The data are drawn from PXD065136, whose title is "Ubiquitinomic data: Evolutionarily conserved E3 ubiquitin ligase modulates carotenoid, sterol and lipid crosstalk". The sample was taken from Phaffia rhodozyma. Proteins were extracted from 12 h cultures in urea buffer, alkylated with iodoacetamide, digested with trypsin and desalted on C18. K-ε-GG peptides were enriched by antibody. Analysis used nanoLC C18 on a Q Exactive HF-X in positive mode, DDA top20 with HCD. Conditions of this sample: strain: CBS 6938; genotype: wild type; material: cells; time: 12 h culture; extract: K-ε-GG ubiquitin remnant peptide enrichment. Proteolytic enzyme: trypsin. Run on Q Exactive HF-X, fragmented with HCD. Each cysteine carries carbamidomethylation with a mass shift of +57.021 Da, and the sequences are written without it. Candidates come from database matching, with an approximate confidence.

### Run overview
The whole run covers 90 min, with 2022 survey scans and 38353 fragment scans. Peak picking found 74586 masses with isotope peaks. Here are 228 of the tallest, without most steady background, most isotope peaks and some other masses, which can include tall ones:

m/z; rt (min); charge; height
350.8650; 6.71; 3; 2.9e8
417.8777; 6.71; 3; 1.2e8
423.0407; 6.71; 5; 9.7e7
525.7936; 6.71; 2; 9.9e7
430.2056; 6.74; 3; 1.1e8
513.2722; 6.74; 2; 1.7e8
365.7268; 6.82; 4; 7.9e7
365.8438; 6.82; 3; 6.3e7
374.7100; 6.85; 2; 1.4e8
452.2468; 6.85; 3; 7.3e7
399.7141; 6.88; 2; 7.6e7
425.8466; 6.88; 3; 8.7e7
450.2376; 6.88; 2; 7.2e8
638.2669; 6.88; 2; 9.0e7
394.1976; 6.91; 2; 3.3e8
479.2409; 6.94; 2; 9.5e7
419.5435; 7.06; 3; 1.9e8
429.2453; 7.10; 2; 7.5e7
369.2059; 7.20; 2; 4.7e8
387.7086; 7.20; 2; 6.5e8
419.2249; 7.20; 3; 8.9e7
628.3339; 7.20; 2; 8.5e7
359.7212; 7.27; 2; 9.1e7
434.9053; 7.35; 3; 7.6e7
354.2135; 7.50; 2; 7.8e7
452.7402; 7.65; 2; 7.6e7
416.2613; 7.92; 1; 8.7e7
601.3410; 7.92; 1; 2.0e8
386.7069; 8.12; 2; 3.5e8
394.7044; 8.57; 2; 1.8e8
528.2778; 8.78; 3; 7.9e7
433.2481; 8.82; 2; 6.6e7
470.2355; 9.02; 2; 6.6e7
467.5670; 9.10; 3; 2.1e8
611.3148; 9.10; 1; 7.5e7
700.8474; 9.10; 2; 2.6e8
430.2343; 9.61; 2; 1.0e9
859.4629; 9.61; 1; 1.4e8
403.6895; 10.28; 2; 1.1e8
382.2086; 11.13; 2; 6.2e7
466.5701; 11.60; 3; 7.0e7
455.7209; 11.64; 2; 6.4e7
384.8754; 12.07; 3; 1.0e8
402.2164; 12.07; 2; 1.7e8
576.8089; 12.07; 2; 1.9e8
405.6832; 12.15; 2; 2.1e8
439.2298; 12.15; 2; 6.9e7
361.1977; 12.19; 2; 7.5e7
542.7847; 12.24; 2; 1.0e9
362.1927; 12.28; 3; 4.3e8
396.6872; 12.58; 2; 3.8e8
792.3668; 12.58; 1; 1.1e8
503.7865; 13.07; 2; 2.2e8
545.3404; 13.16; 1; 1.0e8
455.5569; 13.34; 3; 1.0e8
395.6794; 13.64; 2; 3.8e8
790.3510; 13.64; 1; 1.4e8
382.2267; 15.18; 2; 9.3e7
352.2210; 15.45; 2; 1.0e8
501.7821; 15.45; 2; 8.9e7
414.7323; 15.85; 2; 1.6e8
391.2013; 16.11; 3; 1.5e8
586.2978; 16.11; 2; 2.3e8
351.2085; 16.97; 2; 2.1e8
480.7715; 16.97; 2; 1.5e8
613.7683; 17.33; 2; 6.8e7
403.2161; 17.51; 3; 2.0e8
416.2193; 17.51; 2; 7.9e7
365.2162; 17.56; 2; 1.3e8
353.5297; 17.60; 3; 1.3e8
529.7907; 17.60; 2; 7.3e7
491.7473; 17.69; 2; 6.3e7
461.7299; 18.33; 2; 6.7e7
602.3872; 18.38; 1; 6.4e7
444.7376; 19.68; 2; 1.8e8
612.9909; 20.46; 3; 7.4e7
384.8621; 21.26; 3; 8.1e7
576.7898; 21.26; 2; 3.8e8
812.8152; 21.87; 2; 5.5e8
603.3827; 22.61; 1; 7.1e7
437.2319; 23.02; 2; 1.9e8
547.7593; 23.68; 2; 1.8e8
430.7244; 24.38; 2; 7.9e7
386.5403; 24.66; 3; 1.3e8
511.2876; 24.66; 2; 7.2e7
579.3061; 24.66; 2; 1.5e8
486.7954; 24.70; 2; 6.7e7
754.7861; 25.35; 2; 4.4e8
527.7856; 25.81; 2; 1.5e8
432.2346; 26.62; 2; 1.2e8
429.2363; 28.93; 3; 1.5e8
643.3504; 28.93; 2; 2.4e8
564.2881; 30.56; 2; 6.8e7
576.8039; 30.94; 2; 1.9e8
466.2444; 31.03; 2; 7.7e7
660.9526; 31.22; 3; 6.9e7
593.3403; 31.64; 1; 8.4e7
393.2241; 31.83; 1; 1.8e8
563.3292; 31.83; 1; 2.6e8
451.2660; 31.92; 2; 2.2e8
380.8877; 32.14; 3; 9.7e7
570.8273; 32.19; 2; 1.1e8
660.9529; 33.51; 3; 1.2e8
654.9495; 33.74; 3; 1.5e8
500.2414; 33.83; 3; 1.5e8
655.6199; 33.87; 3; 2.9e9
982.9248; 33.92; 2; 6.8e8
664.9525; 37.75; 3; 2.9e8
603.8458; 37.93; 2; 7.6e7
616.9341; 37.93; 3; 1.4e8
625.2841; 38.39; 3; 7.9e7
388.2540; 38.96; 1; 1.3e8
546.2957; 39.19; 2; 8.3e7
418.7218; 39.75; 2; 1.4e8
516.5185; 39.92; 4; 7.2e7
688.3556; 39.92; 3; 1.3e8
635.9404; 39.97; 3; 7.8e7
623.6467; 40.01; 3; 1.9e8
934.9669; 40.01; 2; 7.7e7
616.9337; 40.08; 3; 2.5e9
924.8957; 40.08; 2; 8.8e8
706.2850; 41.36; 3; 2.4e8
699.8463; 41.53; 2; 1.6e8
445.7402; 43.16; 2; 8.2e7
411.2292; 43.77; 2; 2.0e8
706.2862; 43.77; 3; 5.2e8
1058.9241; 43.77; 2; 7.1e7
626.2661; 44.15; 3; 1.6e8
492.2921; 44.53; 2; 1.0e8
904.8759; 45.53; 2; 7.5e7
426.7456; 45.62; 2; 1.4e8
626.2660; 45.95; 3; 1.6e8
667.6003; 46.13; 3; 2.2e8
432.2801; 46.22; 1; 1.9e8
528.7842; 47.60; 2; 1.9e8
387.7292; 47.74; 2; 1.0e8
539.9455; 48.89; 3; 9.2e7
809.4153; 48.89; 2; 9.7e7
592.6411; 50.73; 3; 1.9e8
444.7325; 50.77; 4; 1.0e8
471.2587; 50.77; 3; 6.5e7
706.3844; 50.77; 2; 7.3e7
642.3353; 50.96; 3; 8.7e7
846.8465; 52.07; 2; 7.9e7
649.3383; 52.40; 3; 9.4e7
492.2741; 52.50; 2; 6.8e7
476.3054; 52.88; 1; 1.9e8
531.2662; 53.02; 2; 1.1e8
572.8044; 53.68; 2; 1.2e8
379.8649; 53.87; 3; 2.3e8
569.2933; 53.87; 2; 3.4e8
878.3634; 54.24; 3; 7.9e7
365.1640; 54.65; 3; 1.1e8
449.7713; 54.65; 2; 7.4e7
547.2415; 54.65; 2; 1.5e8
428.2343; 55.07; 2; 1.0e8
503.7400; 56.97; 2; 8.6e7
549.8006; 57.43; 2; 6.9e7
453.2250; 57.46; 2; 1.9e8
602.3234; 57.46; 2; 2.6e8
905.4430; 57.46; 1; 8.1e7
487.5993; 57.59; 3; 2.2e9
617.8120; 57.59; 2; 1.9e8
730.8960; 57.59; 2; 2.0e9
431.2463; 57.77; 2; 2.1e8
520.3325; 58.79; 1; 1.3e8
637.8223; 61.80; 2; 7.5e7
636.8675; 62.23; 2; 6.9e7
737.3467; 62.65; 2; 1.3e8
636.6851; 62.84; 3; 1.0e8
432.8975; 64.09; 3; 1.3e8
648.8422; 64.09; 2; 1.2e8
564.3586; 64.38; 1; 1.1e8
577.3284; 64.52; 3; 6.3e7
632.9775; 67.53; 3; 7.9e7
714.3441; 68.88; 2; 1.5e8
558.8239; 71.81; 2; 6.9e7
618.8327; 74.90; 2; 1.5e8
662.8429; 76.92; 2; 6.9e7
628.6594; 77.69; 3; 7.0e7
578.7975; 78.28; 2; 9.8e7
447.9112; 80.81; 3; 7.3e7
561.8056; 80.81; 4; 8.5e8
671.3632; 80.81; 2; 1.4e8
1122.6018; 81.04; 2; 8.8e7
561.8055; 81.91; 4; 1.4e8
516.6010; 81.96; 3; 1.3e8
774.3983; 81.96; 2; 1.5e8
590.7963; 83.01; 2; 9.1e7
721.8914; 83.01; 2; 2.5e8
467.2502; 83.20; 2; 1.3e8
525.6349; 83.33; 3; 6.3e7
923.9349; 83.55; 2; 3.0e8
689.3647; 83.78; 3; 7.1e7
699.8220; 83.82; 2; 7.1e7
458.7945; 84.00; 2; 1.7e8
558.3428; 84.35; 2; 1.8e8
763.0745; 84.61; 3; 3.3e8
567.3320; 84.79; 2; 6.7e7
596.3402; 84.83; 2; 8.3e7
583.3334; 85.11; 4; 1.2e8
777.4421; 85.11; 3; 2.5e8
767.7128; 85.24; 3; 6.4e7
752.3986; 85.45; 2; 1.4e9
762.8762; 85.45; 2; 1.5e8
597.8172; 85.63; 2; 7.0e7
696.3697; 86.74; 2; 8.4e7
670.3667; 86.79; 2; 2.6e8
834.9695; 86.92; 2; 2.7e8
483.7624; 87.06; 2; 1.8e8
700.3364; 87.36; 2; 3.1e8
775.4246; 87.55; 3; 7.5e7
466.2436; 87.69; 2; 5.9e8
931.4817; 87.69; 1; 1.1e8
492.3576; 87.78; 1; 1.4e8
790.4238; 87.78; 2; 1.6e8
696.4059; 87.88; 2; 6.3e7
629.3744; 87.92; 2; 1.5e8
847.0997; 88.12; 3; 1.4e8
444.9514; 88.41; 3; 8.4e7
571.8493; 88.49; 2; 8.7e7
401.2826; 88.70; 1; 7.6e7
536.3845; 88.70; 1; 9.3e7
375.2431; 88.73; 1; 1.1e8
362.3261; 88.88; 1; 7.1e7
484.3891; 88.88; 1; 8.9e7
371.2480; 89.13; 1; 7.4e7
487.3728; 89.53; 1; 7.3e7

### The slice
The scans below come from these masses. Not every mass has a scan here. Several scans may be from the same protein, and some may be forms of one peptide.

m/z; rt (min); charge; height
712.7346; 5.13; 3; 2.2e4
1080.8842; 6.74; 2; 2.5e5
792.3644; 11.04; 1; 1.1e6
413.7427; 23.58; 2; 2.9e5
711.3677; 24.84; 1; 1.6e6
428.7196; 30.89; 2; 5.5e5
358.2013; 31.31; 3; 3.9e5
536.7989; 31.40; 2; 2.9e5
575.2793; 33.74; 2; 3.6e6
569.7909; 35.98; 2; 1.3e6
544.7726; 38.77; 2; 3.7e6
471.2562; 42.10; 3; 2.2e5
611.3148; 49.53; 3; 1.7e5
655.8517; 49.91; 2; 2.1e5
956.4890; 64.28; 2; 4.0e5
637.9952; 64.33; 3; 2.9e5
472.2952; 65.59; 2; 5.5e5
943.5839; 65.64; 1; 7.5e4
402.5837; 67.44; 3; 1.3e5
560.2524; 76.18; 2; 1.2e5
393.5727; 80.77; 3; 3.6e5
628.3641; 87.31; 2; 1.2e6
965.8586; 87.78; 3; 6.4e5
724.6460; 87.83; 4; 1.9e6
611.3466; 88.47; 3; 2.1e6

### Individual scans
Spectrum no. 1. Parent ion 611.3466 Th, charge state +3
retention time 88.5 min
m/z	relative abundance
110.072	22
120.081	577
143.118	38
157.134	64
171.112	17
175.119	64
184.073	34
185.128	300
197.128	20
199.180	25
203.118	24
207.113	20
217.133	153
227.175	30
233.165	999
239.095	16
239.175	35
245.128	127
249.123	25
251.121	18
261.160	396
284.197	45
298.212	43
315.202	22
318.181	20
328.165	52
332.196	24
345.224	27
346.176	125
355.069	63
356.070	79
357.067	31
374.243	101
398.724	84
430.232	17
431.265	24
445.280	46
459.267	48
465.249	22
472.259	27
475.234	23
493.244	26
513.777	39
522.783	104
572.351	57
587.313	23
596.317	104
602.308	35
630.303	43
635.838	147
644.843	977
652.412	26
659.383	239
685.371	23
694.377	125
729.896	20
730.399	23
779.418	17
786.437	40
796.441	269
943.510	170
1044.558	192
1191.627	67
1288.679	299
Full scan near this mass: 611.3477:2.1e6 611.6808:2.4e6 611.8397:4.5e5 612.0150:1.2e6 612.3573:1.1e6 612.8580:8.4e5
Interpreted peaks: y1 at 175.119 | y3 at 345.224 | y4 at 459.267 | y5 at 572.351 | y6 at 659.383 | y7 at 796.441 | y7 2+ at 398.724 | y8 at 943.510 | y8 2+ at 472.259 | y9 at 1044.558 | y9 2+ at 522.783 | y10 at 1191.627 | y10 2+ at 596.317 | y11 at 1288.679 | y11 2+ at 644.843 | y12 2+ at 694.377 | y13 2+ at 729.896 | y14 2+ at 786.437 | b2 at 261.160 | b3 at 374.243 | b4 at 445.280 | y7-NH3 at 779.418 | y9-H2O 2+ at 513.777 | y10-H2O 2+ at 587.313 | y11-H2O 2+ at 635.838 | y12-H2O 2+ at 685.371 | a2 at 233.165 | int(AV-CO) at 143.118 | int(LA-CO) at 157.134 | int(AV) at 171.112 | int(LA) at 185.128 | int(VP) at 197.128 | int(IL-CO) at 199.180 | int(PF-CO) at 217.133 | int(IL) at 227.175 | int(PF) at 245.128 | int(FT) at 249.123 | int(LAV) at 284.197 | int(ILA) at 298.212 | int(PFT-H2O) at 328.165 | int(PFT) at 346.176 | int(PFTF) at 493.244 | int(PFTFH) at 630.303 | immonium H at 110.072 | immonium F at 120.081 | y13 2+ 13C at 730.399
Likeliest peptide: FILAVPFTFHSLNGIR (near certain)

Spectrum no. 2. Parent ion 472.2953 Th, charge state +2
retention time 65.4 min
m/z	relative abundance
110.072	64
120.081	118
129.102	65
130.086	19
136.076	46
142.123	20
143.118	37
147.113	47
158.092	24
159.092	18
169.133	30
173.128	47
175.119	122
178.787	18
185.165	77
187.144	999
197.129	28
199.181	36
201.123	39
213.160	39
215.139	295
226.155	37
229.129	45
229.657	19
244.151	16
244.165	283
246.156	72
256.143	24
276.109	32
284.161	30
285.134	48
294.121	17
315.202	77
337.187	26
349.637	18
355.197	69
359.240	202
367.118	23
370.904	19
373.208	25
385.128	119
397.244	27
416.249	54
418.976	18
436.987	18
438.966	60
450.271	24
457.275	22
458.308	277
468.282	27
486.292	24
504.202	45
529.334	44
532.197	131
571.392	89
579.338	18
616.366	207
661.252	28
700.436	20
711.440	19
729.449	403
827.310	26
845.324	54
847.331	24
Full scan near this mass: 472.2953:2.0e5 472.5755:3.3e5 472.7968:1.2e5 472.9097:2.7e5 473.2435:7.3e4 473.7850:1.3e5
Interpreted peaks: y1 at 147.113 | y2 at 244.165 | y3 at 315.202 | y4 at 416.249 | y5 at 529.334 | y6 at 616.366 | y7 at 729.449 | b2 at 215.139 | y1-H2O at 129.102 | y1-NH3 at 130.086 | y2-H2O at 226.155 | y7-H2O at 711.440 | b2-H2O at 197.129 | b4-H2O at 397.244 | a2 at 187.144 | int(LS-CO) at 173.128 | int(LS) at 201.123 | int(SLTA) at 373.208
Likeliest peptide: TLLSLTAPK (near certain)

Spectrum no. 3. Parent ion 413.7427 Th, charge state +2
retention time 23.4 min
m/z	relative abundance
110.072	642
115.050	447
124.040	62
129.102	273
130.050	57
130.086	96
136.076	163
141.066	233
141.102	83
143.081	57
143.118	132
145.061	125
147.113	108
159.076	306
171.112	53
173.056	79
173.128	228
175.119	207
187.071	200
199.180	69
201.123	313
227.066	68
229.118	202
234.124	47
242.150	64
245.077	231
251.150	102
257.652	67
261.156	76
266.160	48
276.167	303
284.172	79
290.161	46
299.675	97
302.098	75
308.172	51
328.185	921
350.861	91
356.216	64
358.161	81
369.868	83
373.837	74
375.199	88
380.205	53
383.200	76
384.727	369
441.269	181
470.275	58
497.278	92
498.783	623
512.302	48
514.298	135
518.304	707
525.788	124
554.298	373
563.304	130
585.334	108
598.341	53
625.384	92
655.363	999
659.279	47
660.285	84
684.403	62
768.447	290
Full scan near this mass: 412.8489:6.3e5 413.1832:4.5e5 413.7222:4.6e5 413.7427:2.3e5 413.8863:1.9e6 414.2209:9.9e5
Interpreted peaks: y1 at 175.119 | y4 at 514.298 | y4 2+ at 257.652 | y5 at 585.334 | y6 at 684.403 | b2 at 143.081 | b3 at 242.150
Likeliest peptide: AAVAPIER (toss-up)

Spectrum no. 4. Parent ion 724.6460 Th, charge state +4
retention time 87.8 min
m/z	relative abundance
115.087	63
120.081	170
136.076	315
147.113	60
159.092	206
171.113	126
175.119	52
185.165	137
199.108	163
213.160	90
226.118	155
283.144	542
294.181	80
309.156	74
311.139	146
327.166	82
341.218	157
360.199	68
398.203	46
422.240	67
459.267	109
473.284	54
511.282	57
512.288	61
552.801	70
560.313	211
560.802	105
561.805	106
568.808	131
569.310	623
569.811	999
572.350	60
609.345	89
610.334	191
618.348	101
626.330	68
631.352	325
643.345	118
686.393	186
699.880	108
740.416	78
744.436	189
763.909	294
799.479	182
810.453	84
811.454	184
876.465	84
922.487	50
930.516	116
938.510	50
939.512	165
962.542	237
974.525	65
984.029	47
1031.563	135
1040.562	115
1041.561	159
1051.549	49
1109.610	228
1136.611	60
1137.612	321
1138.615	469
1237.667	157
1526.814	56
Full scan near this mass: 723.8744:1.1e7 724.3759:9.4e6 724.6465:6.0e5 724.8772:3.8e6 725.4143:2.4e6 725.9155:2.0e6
Interpreted peaks: y1 at 175.119 | y3 at 360.199 | y4 at 473.284 | y5 at 560.313 | y6 at 631.352 | y7 at 744.436 | y8 at 930.516 | y9 at 1031.563 | b2 at 213.160 | b9 2+ at 511.282 | b10 2+ at 561.805 | b11 2+ at 618.348 | b12 2+ at 699.880 | b13 at 1526.814 | b13 2+ at 763.909 | b15 2+ at 876.465 | b10-H2O 2+ at 552.801 | b11-H2O 2+ at 609.345 | b17-H2O 2+ at 974.525 | a2 at 185.165 | int(PQITW) at 626.330 | immonium F at 120.081 | immonium Y at 136.076 | immonium W at 159.092
Likeliest peptide: LVRPSSPHFTIYQPQITWLASIANR (near certain)
Probably co-isolated: IVQFYLNLGNIR/2 at m/z 725.41, with b3 at 341.218 | y4 at 459.267 | y5 at 572.350 | y6 at 686.393 | y7 at 799.479 | y8 at 962.542 | y9 at 1109.610 | y10 at 1237.667

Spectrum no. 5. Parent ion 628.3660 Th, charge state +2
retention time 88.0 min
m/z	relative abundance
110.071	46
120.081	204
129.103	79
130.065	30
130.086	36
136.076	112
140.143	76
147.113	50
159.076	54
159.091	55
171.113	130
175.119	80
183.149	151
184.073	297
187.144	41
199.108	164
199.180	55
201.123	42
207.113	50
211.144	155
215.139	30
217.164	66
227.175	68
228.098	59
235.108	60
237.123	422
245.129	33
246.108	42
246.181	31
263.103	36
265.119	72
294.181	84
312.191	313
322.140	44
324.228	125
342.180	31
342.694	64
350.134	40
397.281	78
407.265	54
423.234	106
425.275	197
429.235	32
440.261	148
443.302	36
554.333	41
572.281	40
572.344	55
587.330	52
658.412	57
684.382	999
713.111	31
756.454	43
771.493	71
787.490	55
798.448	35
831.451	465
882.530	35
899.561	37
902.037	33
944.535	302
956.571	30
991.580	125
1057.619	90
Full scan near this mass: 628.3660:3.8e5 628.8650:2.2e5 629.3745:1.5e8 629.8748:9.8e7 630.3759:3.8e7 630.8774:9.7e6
Interpreted peaks: y1 at 175.119 | y4 at 440.261 | y5 at 587.330 | y6 at 684.382 | y6 2+ at 342.694 | y7 at 831.451 | y8 at 944.535 | y9 at 1057.619 | b2 at 199.108 | b3 at 312.191 | b4 at 425.275 | b5 at 572.344 | y4-NH3 at 423.234 | b3-H2O at 294.181 | b4-H2O at 407.265 | b5-H2O at 554.333 | b7-H2O at 798.448 | a2 at 171.113 | a4 at 397.281 | int(PI-CO) at 183.149 | int(IL-CO) at 199.180 | int(PI) at 211.144 | int(IL) at 227.175 | int(FP) at 245.129 | int(PIL) at 324.228 | int(PFP) at 342.180 | immonium F at 120.081
Likeliest peptide: TPILFPFPPAR (near certain)

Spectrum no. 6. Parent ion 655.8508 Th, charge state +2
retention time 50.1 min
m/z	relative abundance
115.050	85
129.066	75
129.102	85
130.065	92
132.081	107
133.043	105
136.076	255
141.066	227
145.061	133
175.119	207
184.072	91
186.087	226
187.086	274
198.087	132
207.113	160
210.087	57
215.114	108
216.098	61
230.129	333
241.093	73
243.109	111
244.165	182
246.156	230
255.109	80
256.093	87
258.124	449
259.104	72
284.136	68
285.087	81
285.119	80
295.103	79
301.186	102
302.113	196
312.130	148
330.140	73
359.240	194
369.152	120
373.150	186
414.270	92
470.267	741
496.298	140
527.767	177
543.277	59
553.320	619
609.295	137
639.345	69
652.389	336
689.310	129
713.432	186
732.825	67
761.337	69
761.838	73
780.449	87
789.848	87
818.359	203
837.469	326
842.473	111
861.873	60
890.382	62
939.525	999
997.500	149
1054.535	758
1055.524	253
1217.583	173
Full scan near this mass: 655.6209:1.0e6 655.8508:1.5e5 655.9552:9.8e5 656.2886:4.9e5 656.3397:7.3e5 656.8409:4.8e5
Interpreted peaks: y1-H2O at 129.102 | a2 at 207.113
Likeliest peptide: SFSQNSTTLVVK (toss-up)
Probably co-isolated: GGAGSGGGSCYGCGQVGHLAR/3 at m/z 655.62, with b2 at 115.050 | y1 at 175.119 | b3 at 186.087 | b4 at 243.109 | y2 at 246.156 | b5 at 330.140 | y3 at 359.240 | y4 at 496.298 | y5 at 553.320 | y6 at 652.389 | y7 at 780.449 | y8 at 837.469 | y9 at 997.500 | y11 at 1217.583

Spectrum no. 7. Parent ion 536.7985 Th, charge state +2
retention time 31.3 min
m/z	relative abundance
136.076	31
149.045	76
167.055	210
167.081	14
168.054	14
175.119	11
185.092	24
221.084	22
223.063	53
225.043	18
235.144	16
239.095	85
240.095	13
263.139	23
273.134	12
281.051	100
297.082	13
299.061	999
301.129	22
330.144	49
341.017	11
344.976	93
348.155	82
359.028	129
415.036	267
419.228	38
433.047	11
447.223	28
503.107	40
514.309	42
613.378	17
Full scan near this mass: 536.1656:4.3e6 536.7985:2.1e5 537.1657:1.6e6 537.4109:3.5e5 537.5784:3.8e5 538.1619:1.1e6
Interpreted peaks: y1 at 175.119 | y3 at 514.309 | y4 at 613.378
Likeliest peptide: VSSWVPK(+114.04)R (very likely)

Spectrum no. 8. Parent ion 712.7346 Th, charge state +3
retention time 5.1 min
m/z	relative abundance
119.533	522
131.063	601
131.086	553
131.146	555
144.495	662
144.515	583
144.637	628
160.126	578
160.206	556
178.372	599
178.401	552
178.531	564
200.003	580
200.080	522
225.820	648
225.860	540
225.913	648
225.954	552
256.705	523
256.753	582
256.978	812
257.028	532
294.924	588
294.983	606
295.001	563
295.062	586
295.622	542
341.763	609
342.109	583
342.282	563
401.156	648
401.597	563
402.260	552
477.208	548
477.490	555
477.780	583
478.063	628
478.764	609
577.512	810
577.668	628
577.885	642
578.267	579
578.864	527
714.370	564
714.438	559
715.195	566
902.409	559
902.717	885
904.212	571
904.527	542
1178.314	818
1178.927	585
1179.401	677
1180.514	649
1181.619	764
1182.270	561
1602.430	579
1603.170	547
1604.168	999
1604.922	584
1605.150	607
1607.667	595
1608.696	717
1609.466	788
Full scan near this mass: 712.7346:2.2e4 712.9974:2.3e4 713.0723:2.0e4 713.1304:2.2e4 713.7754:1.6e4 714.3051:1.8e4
Interpreted peaks: no assignments
Likeliest peptide: not identified

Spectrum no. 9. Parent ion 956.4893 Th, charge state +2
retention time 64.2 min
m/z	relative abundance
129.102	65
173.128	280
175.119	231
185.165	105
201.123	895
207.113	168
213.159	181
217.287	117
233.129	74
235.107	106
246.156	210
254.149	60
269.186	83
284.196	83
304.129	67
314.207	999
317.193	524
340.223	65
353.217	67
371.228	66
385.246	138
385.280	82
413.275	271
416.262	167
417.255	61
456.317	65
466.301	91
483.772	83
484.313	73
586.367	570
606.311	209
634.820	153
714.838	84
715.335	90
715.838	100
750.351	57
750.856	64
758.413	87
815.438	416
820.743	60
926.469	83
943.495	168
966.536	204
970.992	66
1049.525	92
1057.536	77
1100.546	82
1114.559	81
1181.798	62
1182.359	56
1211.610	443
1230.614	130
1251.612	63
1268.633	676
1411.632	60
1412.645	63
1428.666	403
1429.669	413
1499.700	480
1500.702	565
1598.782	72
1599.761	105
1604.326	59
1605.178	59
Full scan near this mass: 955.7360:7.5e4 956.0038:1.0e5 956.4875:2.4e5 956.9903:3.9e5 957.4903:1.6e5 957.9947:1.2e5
Interpreted peaks: y1 at 175.119 | y2 at 246.156 | y3 at 317.193 | y4 at 416.262 | y6 at 586.367 | y8 at 758.413 | y9 at 815.438 | y10 at 943.495 | y11 at 1057.536 | y12 at 1114.559 | y13 at 1211.610 | y13 2+ at 606.311 | y14 at 1268.633 | y14 2+ at 634.820 | y15 at 1428.666 | y15 2+ at 714.838 | y16 at 1499.700 | y16 2+ at 750.351 | y17 at 1598.782 | b2 at 201.123 | b3 at 314.207 | b4 at 413.275 | b5 at 484.313 | y10-NH3 at 926.469 | y14-NH3 at 1251.612 | y15-NH3 at 1411.632 | b5-H2O at 466.301 | a2 at 173.128 | a4 at 385.280 | a5 at 456.317 | int(VL-CO) at 185.165 | int(VL) at 213.159 | int(LVA) at 284.196 | y15 2+ 13C at 715.335 | y15 2+ 13C2 at 715.838 | y16 2+ 13C at 750.856 | y15-NH3 13C at 1412.645 | y15 13C at 1429.669 | y16 13C at 1500.702
Likeliest peptide: TVLVACGPGNQGGDGLVAAR (near certain)

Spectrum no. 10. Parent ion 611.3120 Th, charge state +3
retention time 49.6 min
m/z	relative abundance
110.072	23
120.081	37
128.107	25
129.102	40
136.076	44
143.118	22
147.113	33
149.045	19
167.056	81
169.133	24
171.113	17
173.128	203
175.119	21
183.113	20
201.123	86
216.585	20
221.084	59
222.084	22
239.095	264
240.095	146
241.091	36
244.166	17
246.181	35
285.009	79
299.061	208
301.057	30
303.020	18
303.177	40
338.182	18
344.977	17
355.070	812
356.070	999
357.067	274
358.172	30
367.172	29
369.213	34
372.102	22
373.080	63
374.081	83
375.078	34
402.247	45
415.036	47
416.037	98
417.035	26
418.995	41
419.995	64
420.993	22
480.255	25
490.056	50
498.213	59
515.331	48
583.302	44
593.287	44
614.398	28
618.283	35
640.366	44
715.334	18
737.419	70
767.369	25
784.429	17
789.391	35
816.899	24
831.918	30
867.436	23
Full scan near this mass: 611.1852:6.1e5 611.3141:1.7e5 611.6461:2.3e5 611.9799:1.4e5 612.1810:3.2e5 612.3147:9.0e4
Interpreted peaks: no assignments
Likeliest peptide: unknown

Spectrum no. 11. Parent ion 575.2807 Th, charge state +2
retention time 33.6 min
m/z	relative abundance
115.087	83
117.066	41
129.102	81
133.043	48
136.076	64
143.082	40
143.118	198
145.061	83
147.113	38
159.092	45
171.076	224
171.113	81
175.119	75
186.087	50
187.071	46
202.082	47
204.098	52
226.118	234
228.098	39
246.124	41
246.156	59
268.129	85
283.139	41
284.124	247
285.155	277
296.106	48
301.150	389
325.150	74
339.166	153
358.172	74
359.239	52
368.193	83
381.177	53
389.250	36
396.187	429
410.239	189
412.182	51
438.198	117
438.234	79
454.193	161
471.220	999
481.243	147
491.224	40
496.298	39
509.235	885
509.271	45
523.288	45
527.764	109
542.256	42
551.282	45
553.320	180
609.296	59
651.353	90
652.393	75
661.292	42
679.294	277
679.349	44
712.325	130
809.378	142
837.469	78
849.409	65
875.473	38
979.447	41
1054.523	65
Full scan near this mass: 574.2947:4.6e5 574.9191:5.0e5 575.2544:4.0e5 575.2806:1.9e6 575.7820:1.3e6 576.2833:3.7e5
Interpreted peaks: no assignments
Likeliest peptide: no reliable match

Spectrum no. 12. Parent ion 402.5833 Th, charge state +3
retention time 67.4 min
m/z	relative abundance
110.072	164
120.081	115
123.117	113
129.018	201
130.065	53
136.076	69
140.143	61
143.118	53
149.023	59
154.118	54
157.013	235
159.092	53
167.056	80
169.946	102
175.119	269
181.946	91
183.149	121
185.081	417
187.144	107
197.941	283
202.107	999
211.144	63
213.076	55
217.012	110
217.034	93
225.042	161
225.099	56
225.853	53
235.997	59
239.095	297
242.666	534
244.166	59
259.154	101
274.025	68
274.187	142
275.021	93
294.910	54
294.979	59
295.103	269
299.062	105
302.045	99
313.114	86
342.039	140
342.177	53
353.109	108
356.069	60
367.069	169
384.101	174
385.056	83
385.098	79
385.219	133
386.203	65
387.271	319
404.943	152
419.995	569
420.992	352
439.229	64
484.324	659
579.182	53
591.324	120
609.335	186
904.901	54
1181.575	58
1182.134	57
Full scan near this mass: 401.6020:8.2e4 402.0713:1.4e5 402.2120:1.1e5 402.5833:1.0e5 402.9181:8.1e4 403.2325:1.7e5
Interpreted peaks: y1 at 175.119 | y2 at 274.187 | y3 at 387.271 | y4 at 484.324 | y4 2+ at 242.666 | b4 at 439.229 | b6 at 609.335 | b6-H2O at 591.324 | immonium H at 110.072
Likeliest peptide: LSHTIGIPLVR (very likely)

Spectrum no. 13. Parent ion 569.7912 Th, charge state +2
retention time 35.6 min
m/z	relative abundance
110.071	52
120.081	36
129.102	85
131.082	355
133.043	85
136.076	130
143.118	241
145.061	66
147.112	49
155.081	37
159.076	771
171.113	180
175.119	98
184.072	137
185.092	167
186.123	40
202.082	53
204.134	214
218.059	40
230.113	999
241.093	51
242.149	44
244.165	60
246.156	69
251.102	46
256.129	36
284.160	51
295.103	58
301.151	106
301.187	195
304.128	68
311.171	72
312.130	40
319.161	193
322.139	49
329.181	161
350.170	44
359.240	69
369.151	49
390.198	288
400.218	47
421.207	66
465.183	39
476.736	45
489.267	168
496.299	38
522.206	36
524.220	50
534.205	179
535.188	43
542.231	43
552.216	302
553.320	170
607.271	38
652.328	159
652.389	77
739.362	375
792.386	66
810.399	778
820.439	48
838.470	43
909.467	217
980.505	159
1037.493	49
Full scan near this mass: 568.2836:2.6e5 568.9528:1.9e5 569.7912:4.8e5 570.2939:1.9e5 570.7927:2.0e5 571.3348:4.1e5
Interpreted peaks: y1 at 147.112 | y2 at 204.134 | y3 at 319.161 | y4 at 390.198 | y5 at 489.267 | y6 at 652.328 | y7 at 739.362 | y8 at 810.399 | y9 at 909.467 | y10 at 980.505 | b2 at 159.076 | b3 at 230.113 | b4 at 329.181 | b5 at 400.218 | y1-H2O at 129.102 | y2-H2O at 186.123 | y3-H2O at 301.151 | y8-H2O at 792.386 | b4-H2O at 311.171 | a2 at 131.082 | a4 at 301.187 | int(AV-CO) at 143.118 | int(AV) at 171.113 | int(AAV) at 242.149 | int(SY) at 251.102 | int(ASY-H2O) at 304.128 | int(ASY) at 322.139 | int(SYV) at 350.170 | int(VASY) at 421.207 | immonium Y at 136.076
Likeliest peptide: SAAVASYVADGK (near certain)

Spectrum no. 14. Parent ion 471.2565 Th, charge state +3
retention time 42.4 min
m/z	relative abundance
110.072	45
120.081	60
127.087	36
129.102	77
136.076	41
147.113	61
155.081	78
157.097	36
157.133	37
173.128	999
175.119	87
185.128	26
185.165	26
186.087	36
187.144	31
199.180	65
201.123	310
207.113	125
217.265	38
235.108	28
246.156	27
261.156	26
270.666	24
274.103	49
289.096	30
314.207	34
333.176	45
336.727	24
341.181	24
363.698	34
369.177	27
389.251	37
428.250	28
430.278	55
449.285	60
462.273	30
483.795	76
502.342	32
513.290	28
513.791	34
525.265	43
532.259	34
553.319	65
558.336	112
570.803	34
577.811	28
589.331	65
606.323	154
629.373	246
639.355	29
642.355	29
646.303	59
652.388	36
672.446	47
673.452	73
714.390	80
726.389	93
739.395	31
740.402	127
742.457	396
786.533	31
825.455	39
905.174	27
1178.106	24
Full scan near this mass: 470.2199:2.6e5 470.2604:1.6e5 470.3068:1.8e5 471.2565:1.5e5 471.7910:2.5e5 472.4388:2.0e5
Interpreted peaks: y1 at 147.113 | y2 at 389.251 | y4 at 589.331 | y5 at 726.389 | y5 2+ at 363.698 | y6 at 825.455 | y8 2+ at 513.290 | y9 2+ at 570.803 | y10 2+ at 606.323 | b2 at 201.123 | y1-H2O at 129.102 | b4-H2O at 369.177 | a2 at 173.128 | int(ADS) at 274.103 | immonium H at 110.072 | y8 2+ 13C at 513.791
Likeliest peptide: SIADSLVHAEK(+114.04)K (near certain)

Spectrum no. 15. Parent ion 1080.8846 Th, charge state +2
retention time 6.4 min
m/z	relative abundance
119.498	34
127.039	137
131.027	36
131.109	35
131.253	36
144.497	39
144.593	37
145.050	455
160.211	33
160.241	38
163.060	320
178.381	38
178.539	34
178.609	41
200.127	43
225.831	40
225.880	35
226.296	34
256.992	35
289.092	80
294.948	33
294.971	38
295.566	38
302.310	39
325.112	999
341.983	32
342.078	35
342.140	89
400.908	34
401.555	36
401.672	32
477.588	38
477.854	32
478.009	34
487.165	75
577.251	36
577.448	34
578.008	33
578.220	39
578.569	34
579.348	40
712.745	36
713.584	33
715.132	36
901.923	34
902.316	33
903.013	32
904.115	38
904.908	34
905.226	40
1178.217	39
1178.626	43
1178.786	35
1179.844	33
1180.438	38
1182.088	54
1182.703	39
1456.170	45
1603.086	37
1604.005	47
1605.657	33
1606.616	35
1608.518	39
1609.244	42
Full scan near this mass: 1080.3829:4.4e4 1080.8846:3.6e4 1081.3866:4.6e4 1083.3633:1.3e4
Interpreted peaks: no assignments
Likeliest peptide: unidentified

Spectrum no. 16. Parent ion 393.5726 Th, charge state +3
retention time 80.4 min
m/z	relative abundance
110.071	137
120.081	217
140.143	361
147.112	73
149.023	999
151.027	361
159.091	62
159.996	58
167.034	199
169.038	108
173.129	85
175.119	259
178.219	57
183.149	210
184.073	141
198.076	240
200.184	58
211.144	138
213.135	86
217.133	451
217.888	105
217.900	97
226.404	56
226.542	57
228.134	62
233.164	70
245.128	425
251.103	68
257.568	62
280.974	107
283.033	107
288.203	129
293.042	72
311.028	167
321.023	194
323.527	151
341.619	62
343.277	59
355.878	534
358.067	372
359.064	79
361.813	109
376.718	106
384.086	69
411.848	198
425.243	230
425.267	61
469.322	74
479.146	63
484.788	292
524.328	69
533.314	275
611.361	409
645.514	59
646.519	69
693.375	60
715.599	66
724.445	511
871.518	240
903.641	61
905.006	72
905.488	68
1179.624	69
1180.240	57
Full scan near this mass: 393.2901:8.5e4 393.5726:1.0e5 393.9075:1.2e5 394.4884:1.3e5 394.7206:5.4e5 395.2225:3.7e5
Interpreted peaks: y1 at 175.119 | y2 at 288.203 | y3 at 425.267 | y3 2+ at 213.135 | y4 at 524.328 | y5 at 611.361 | y6 at 724.445 | y7 at 871.518 | y8 2+ at 484.788 | y8 3+ at 323.527 | y9 2+ at 533.314 | y9 3+ at 355.878 | b2 at 211.144 | a2 at 183.149 | immonium H at 110.071 | immonium F at 120.081
Likeliest peptide: IPPFISVHIR (near certain)

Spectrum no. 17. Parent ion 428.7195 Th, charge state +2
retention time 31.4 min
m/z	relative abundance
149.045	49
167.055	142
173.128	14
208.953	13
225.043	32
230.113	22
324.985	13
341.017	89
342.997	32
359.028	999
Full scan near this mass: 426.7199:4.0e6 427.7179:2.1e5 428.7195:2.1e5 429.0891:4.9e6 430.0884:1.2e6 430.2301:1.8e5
Interpreted peaks: no assignments
Likeliest peptide: none found

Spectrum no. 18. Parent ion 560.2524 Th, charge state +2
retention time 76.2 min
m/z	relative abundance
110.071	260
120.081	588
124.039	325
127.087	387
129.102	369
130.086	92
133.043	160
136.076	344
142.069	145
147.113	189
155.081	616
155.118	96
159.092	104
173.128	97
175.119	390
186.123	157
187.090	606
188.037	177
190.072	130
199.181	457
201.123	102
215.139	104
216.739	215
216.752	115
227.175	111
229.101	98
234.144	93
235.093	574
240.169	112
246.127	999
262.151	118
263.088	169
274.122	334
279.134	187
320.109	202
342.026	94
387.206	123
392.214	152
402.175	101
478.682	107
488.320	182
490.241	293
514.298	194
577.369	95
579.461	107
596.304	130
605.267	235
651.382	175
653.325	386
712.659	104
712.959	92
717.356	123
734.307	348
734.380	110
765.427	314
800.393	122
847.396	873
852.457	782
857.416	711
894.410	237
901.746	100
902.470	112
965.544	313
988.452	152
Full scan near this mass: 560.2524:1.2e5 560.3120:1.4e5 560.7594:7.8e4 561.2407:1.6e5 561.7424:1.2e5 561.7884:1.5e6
Interpreted peaks: y1 at 147.113 | y2 at 234.144 | y4 at 392.214 | y6 at 596.304 | y7 at 653.325 | y8 at 800.393 | y9 at 857.416 | y10 at 988.452 | b2 at 263.088 | b3 at 320.109 | y1-H2O at 129.102 | y1-NH3 at 130.086 | a2 at 235.093 | immonium F at 120.081
Likeliest peptide: MMGFGGFGTSK (near certain)
Probably co-isolated: GPLSNYILSR/2 at m/z 560.31, with b2 at 155.081 | y1 at 175.119 | y2 at 262.151 | y4 at 488.320 | y5 at 651.382 | y6 at 765.427 | y7 at 852.457 | y8 at 965.544

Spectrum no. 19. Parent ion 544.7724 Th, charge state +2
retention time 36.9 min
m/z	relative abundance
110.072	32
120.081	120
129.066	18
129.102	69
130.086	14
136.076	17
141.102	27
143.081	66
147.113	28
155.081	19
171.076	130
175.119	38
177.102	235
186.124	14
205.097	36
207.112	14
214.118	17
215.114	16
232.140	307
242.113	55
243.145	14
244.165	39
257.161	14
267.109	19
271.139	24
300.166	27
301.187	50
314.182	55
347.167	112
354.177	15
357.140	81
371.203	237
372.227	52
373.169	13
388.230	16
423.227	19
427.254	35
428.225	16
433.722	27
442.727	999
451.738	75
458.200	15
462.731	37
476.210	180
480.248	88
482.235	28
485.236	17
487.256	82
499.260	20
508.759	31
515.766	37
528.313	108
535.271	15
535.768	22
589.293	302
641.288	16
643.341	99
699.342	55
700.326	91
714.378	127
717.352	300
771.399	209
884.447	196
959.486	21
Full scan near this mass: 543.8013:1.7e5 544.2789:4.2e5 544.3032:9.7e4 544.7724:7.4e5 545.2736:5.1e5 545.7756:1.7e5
Interpreted peaks: y1 at 175.119 | y2 at 232.140 | y3 at 347.167 | y4 at 476.210 | y5 at 589.293 | b3 at 371.203 | y4-H2O at 458.200 | y6-H2O at 700.326 | b3-NH3 at 354.177 | b4-H2O at 482.235 | b4-NH3 2+ at 242.113 | a2 at 215.114 | p-H2O 2+ at 535.768
Likeliest peptide: QNKEIEDGR (near certain)

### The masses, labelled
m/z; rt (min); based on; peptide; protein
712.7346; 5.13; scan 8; not assigned; -
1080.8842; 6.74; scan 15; not assigned; -
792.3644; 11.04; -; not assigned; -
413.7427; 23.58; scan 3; AAVAPIER (only a guess); Succinate dehydrogenase, cytochrome b subunit (A0A0F7SQV8), if the peptide is right
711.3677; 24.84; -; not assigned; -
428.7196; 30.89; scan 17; not assigned; -
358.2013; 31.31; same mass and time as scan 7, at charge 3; VSSWVPK(+114.04)R; O-fucosyltransferase family protein (A0A0F7ST57)
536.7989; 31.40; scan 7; VSSWVPK(+114.04)R; O-fucosyltransferase family protein (A0A0F7ST57)
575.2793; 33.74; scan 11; not assigned; -
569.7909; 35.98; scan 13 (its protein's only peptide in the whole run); SAAVASYVADGK; Cytochrome c oxidase family protein (A0A0F7SHQ2) (rests on one peptide)
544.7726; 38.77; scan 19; QNKEIEDGR; O-fucosyltransferase family protein (A0A0F7ST57)
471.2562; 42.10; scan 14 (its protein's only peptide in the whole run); SIADSLVHAEK(+114.04)K; Synaptic vesicle transporter SVOP and related transporters (Major facilitator superfamily) (A0A0F7SQE8) (rests on one peptide)
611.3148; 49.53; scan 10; not assigned; -
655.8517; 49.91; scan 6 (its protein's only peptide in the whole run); SFSQNSTTLVVK (uncertain); FAD/NAD(P)-binding domain-containing protein (A0A0F7SST9), if the peptide is right (rests on one peptide)
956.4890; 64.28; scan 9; TVLVACGPGNQGGDGLVAAR; NAD(P)H-hydrate epimerase (A0A0F7SQK6)
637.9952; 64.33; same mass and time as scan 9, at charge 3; TVLVACGPGNQGGDGLVAAR; NAD(P)H-hydrate epimerase (A0A0F7SQK6)
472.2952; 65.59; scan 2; TLLSLTAPK; NAD(P)H-hydrate epimerase (A0A0F7SQK6)
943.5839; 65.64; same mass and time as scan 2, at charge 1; TLLSLTAPK; NAD(P)H-hydrate epimerase (A0A0F7SQK6)
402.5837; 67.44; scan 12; LSHTIGIPLVR; O-fucosyltransferase family protein (A0A0F7ST57)
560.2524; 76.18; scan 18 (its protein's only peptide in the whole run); MMGFGGFGTSK; Nucleic acid binding protein (A0A0F7SEJ4) (rests on one peptide)
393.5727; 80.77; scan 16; IPPFISVHIR; O-fucosyltransferase family protein (A0A0F7ST57)
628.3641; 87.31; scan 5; TPILFPFPPAR; O-fucosyltransferase family protein (A0A0F7ST57)
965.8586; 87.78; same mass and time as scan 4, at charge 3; LVRPSSPHFTIYQPQITWLASIANR; Succinate dehydrogenase, cytochrome b subunit (A0A0F7SQV8)
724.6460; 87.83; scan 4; LVRPSSPHFTIYQPQITWLASIANR; Succinate dehydrogenase, cytochrome b subunit (A0A0F7SQV8)
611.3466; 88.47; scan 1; FILAVPFTFHSLNGIR; Succinate dehydrogenase, cytochrome b subunit (A0A0F7SQV8)

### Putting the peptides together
- Scans 1 and 4: 2 peptides of Succinate dehydrogenase, cytochrome b subunit (A0A0F7SQV8, Phaffia rhodozyma). These scans cover residues 62-86 and 134-149 of its 185 residues. Scan 3 may belong here too.
- Scans 2 and 9: 2 peptides of NAD(P)H-hydrate epimerase (A0A0F7SQK6, Phaffia rhodozyma). These scans cover residues 33-52 and 162-170 of its 221 residues.
- Scans 5, 7, 12, 16 and 19: 5 peptides of O-fucosyltransferase family protein (A0A0F7ST57, Phaffia rhodozyma). These scans cover residues 12-19, 129-139, 165-175, 228-236 and 377-386 of its 530 residues.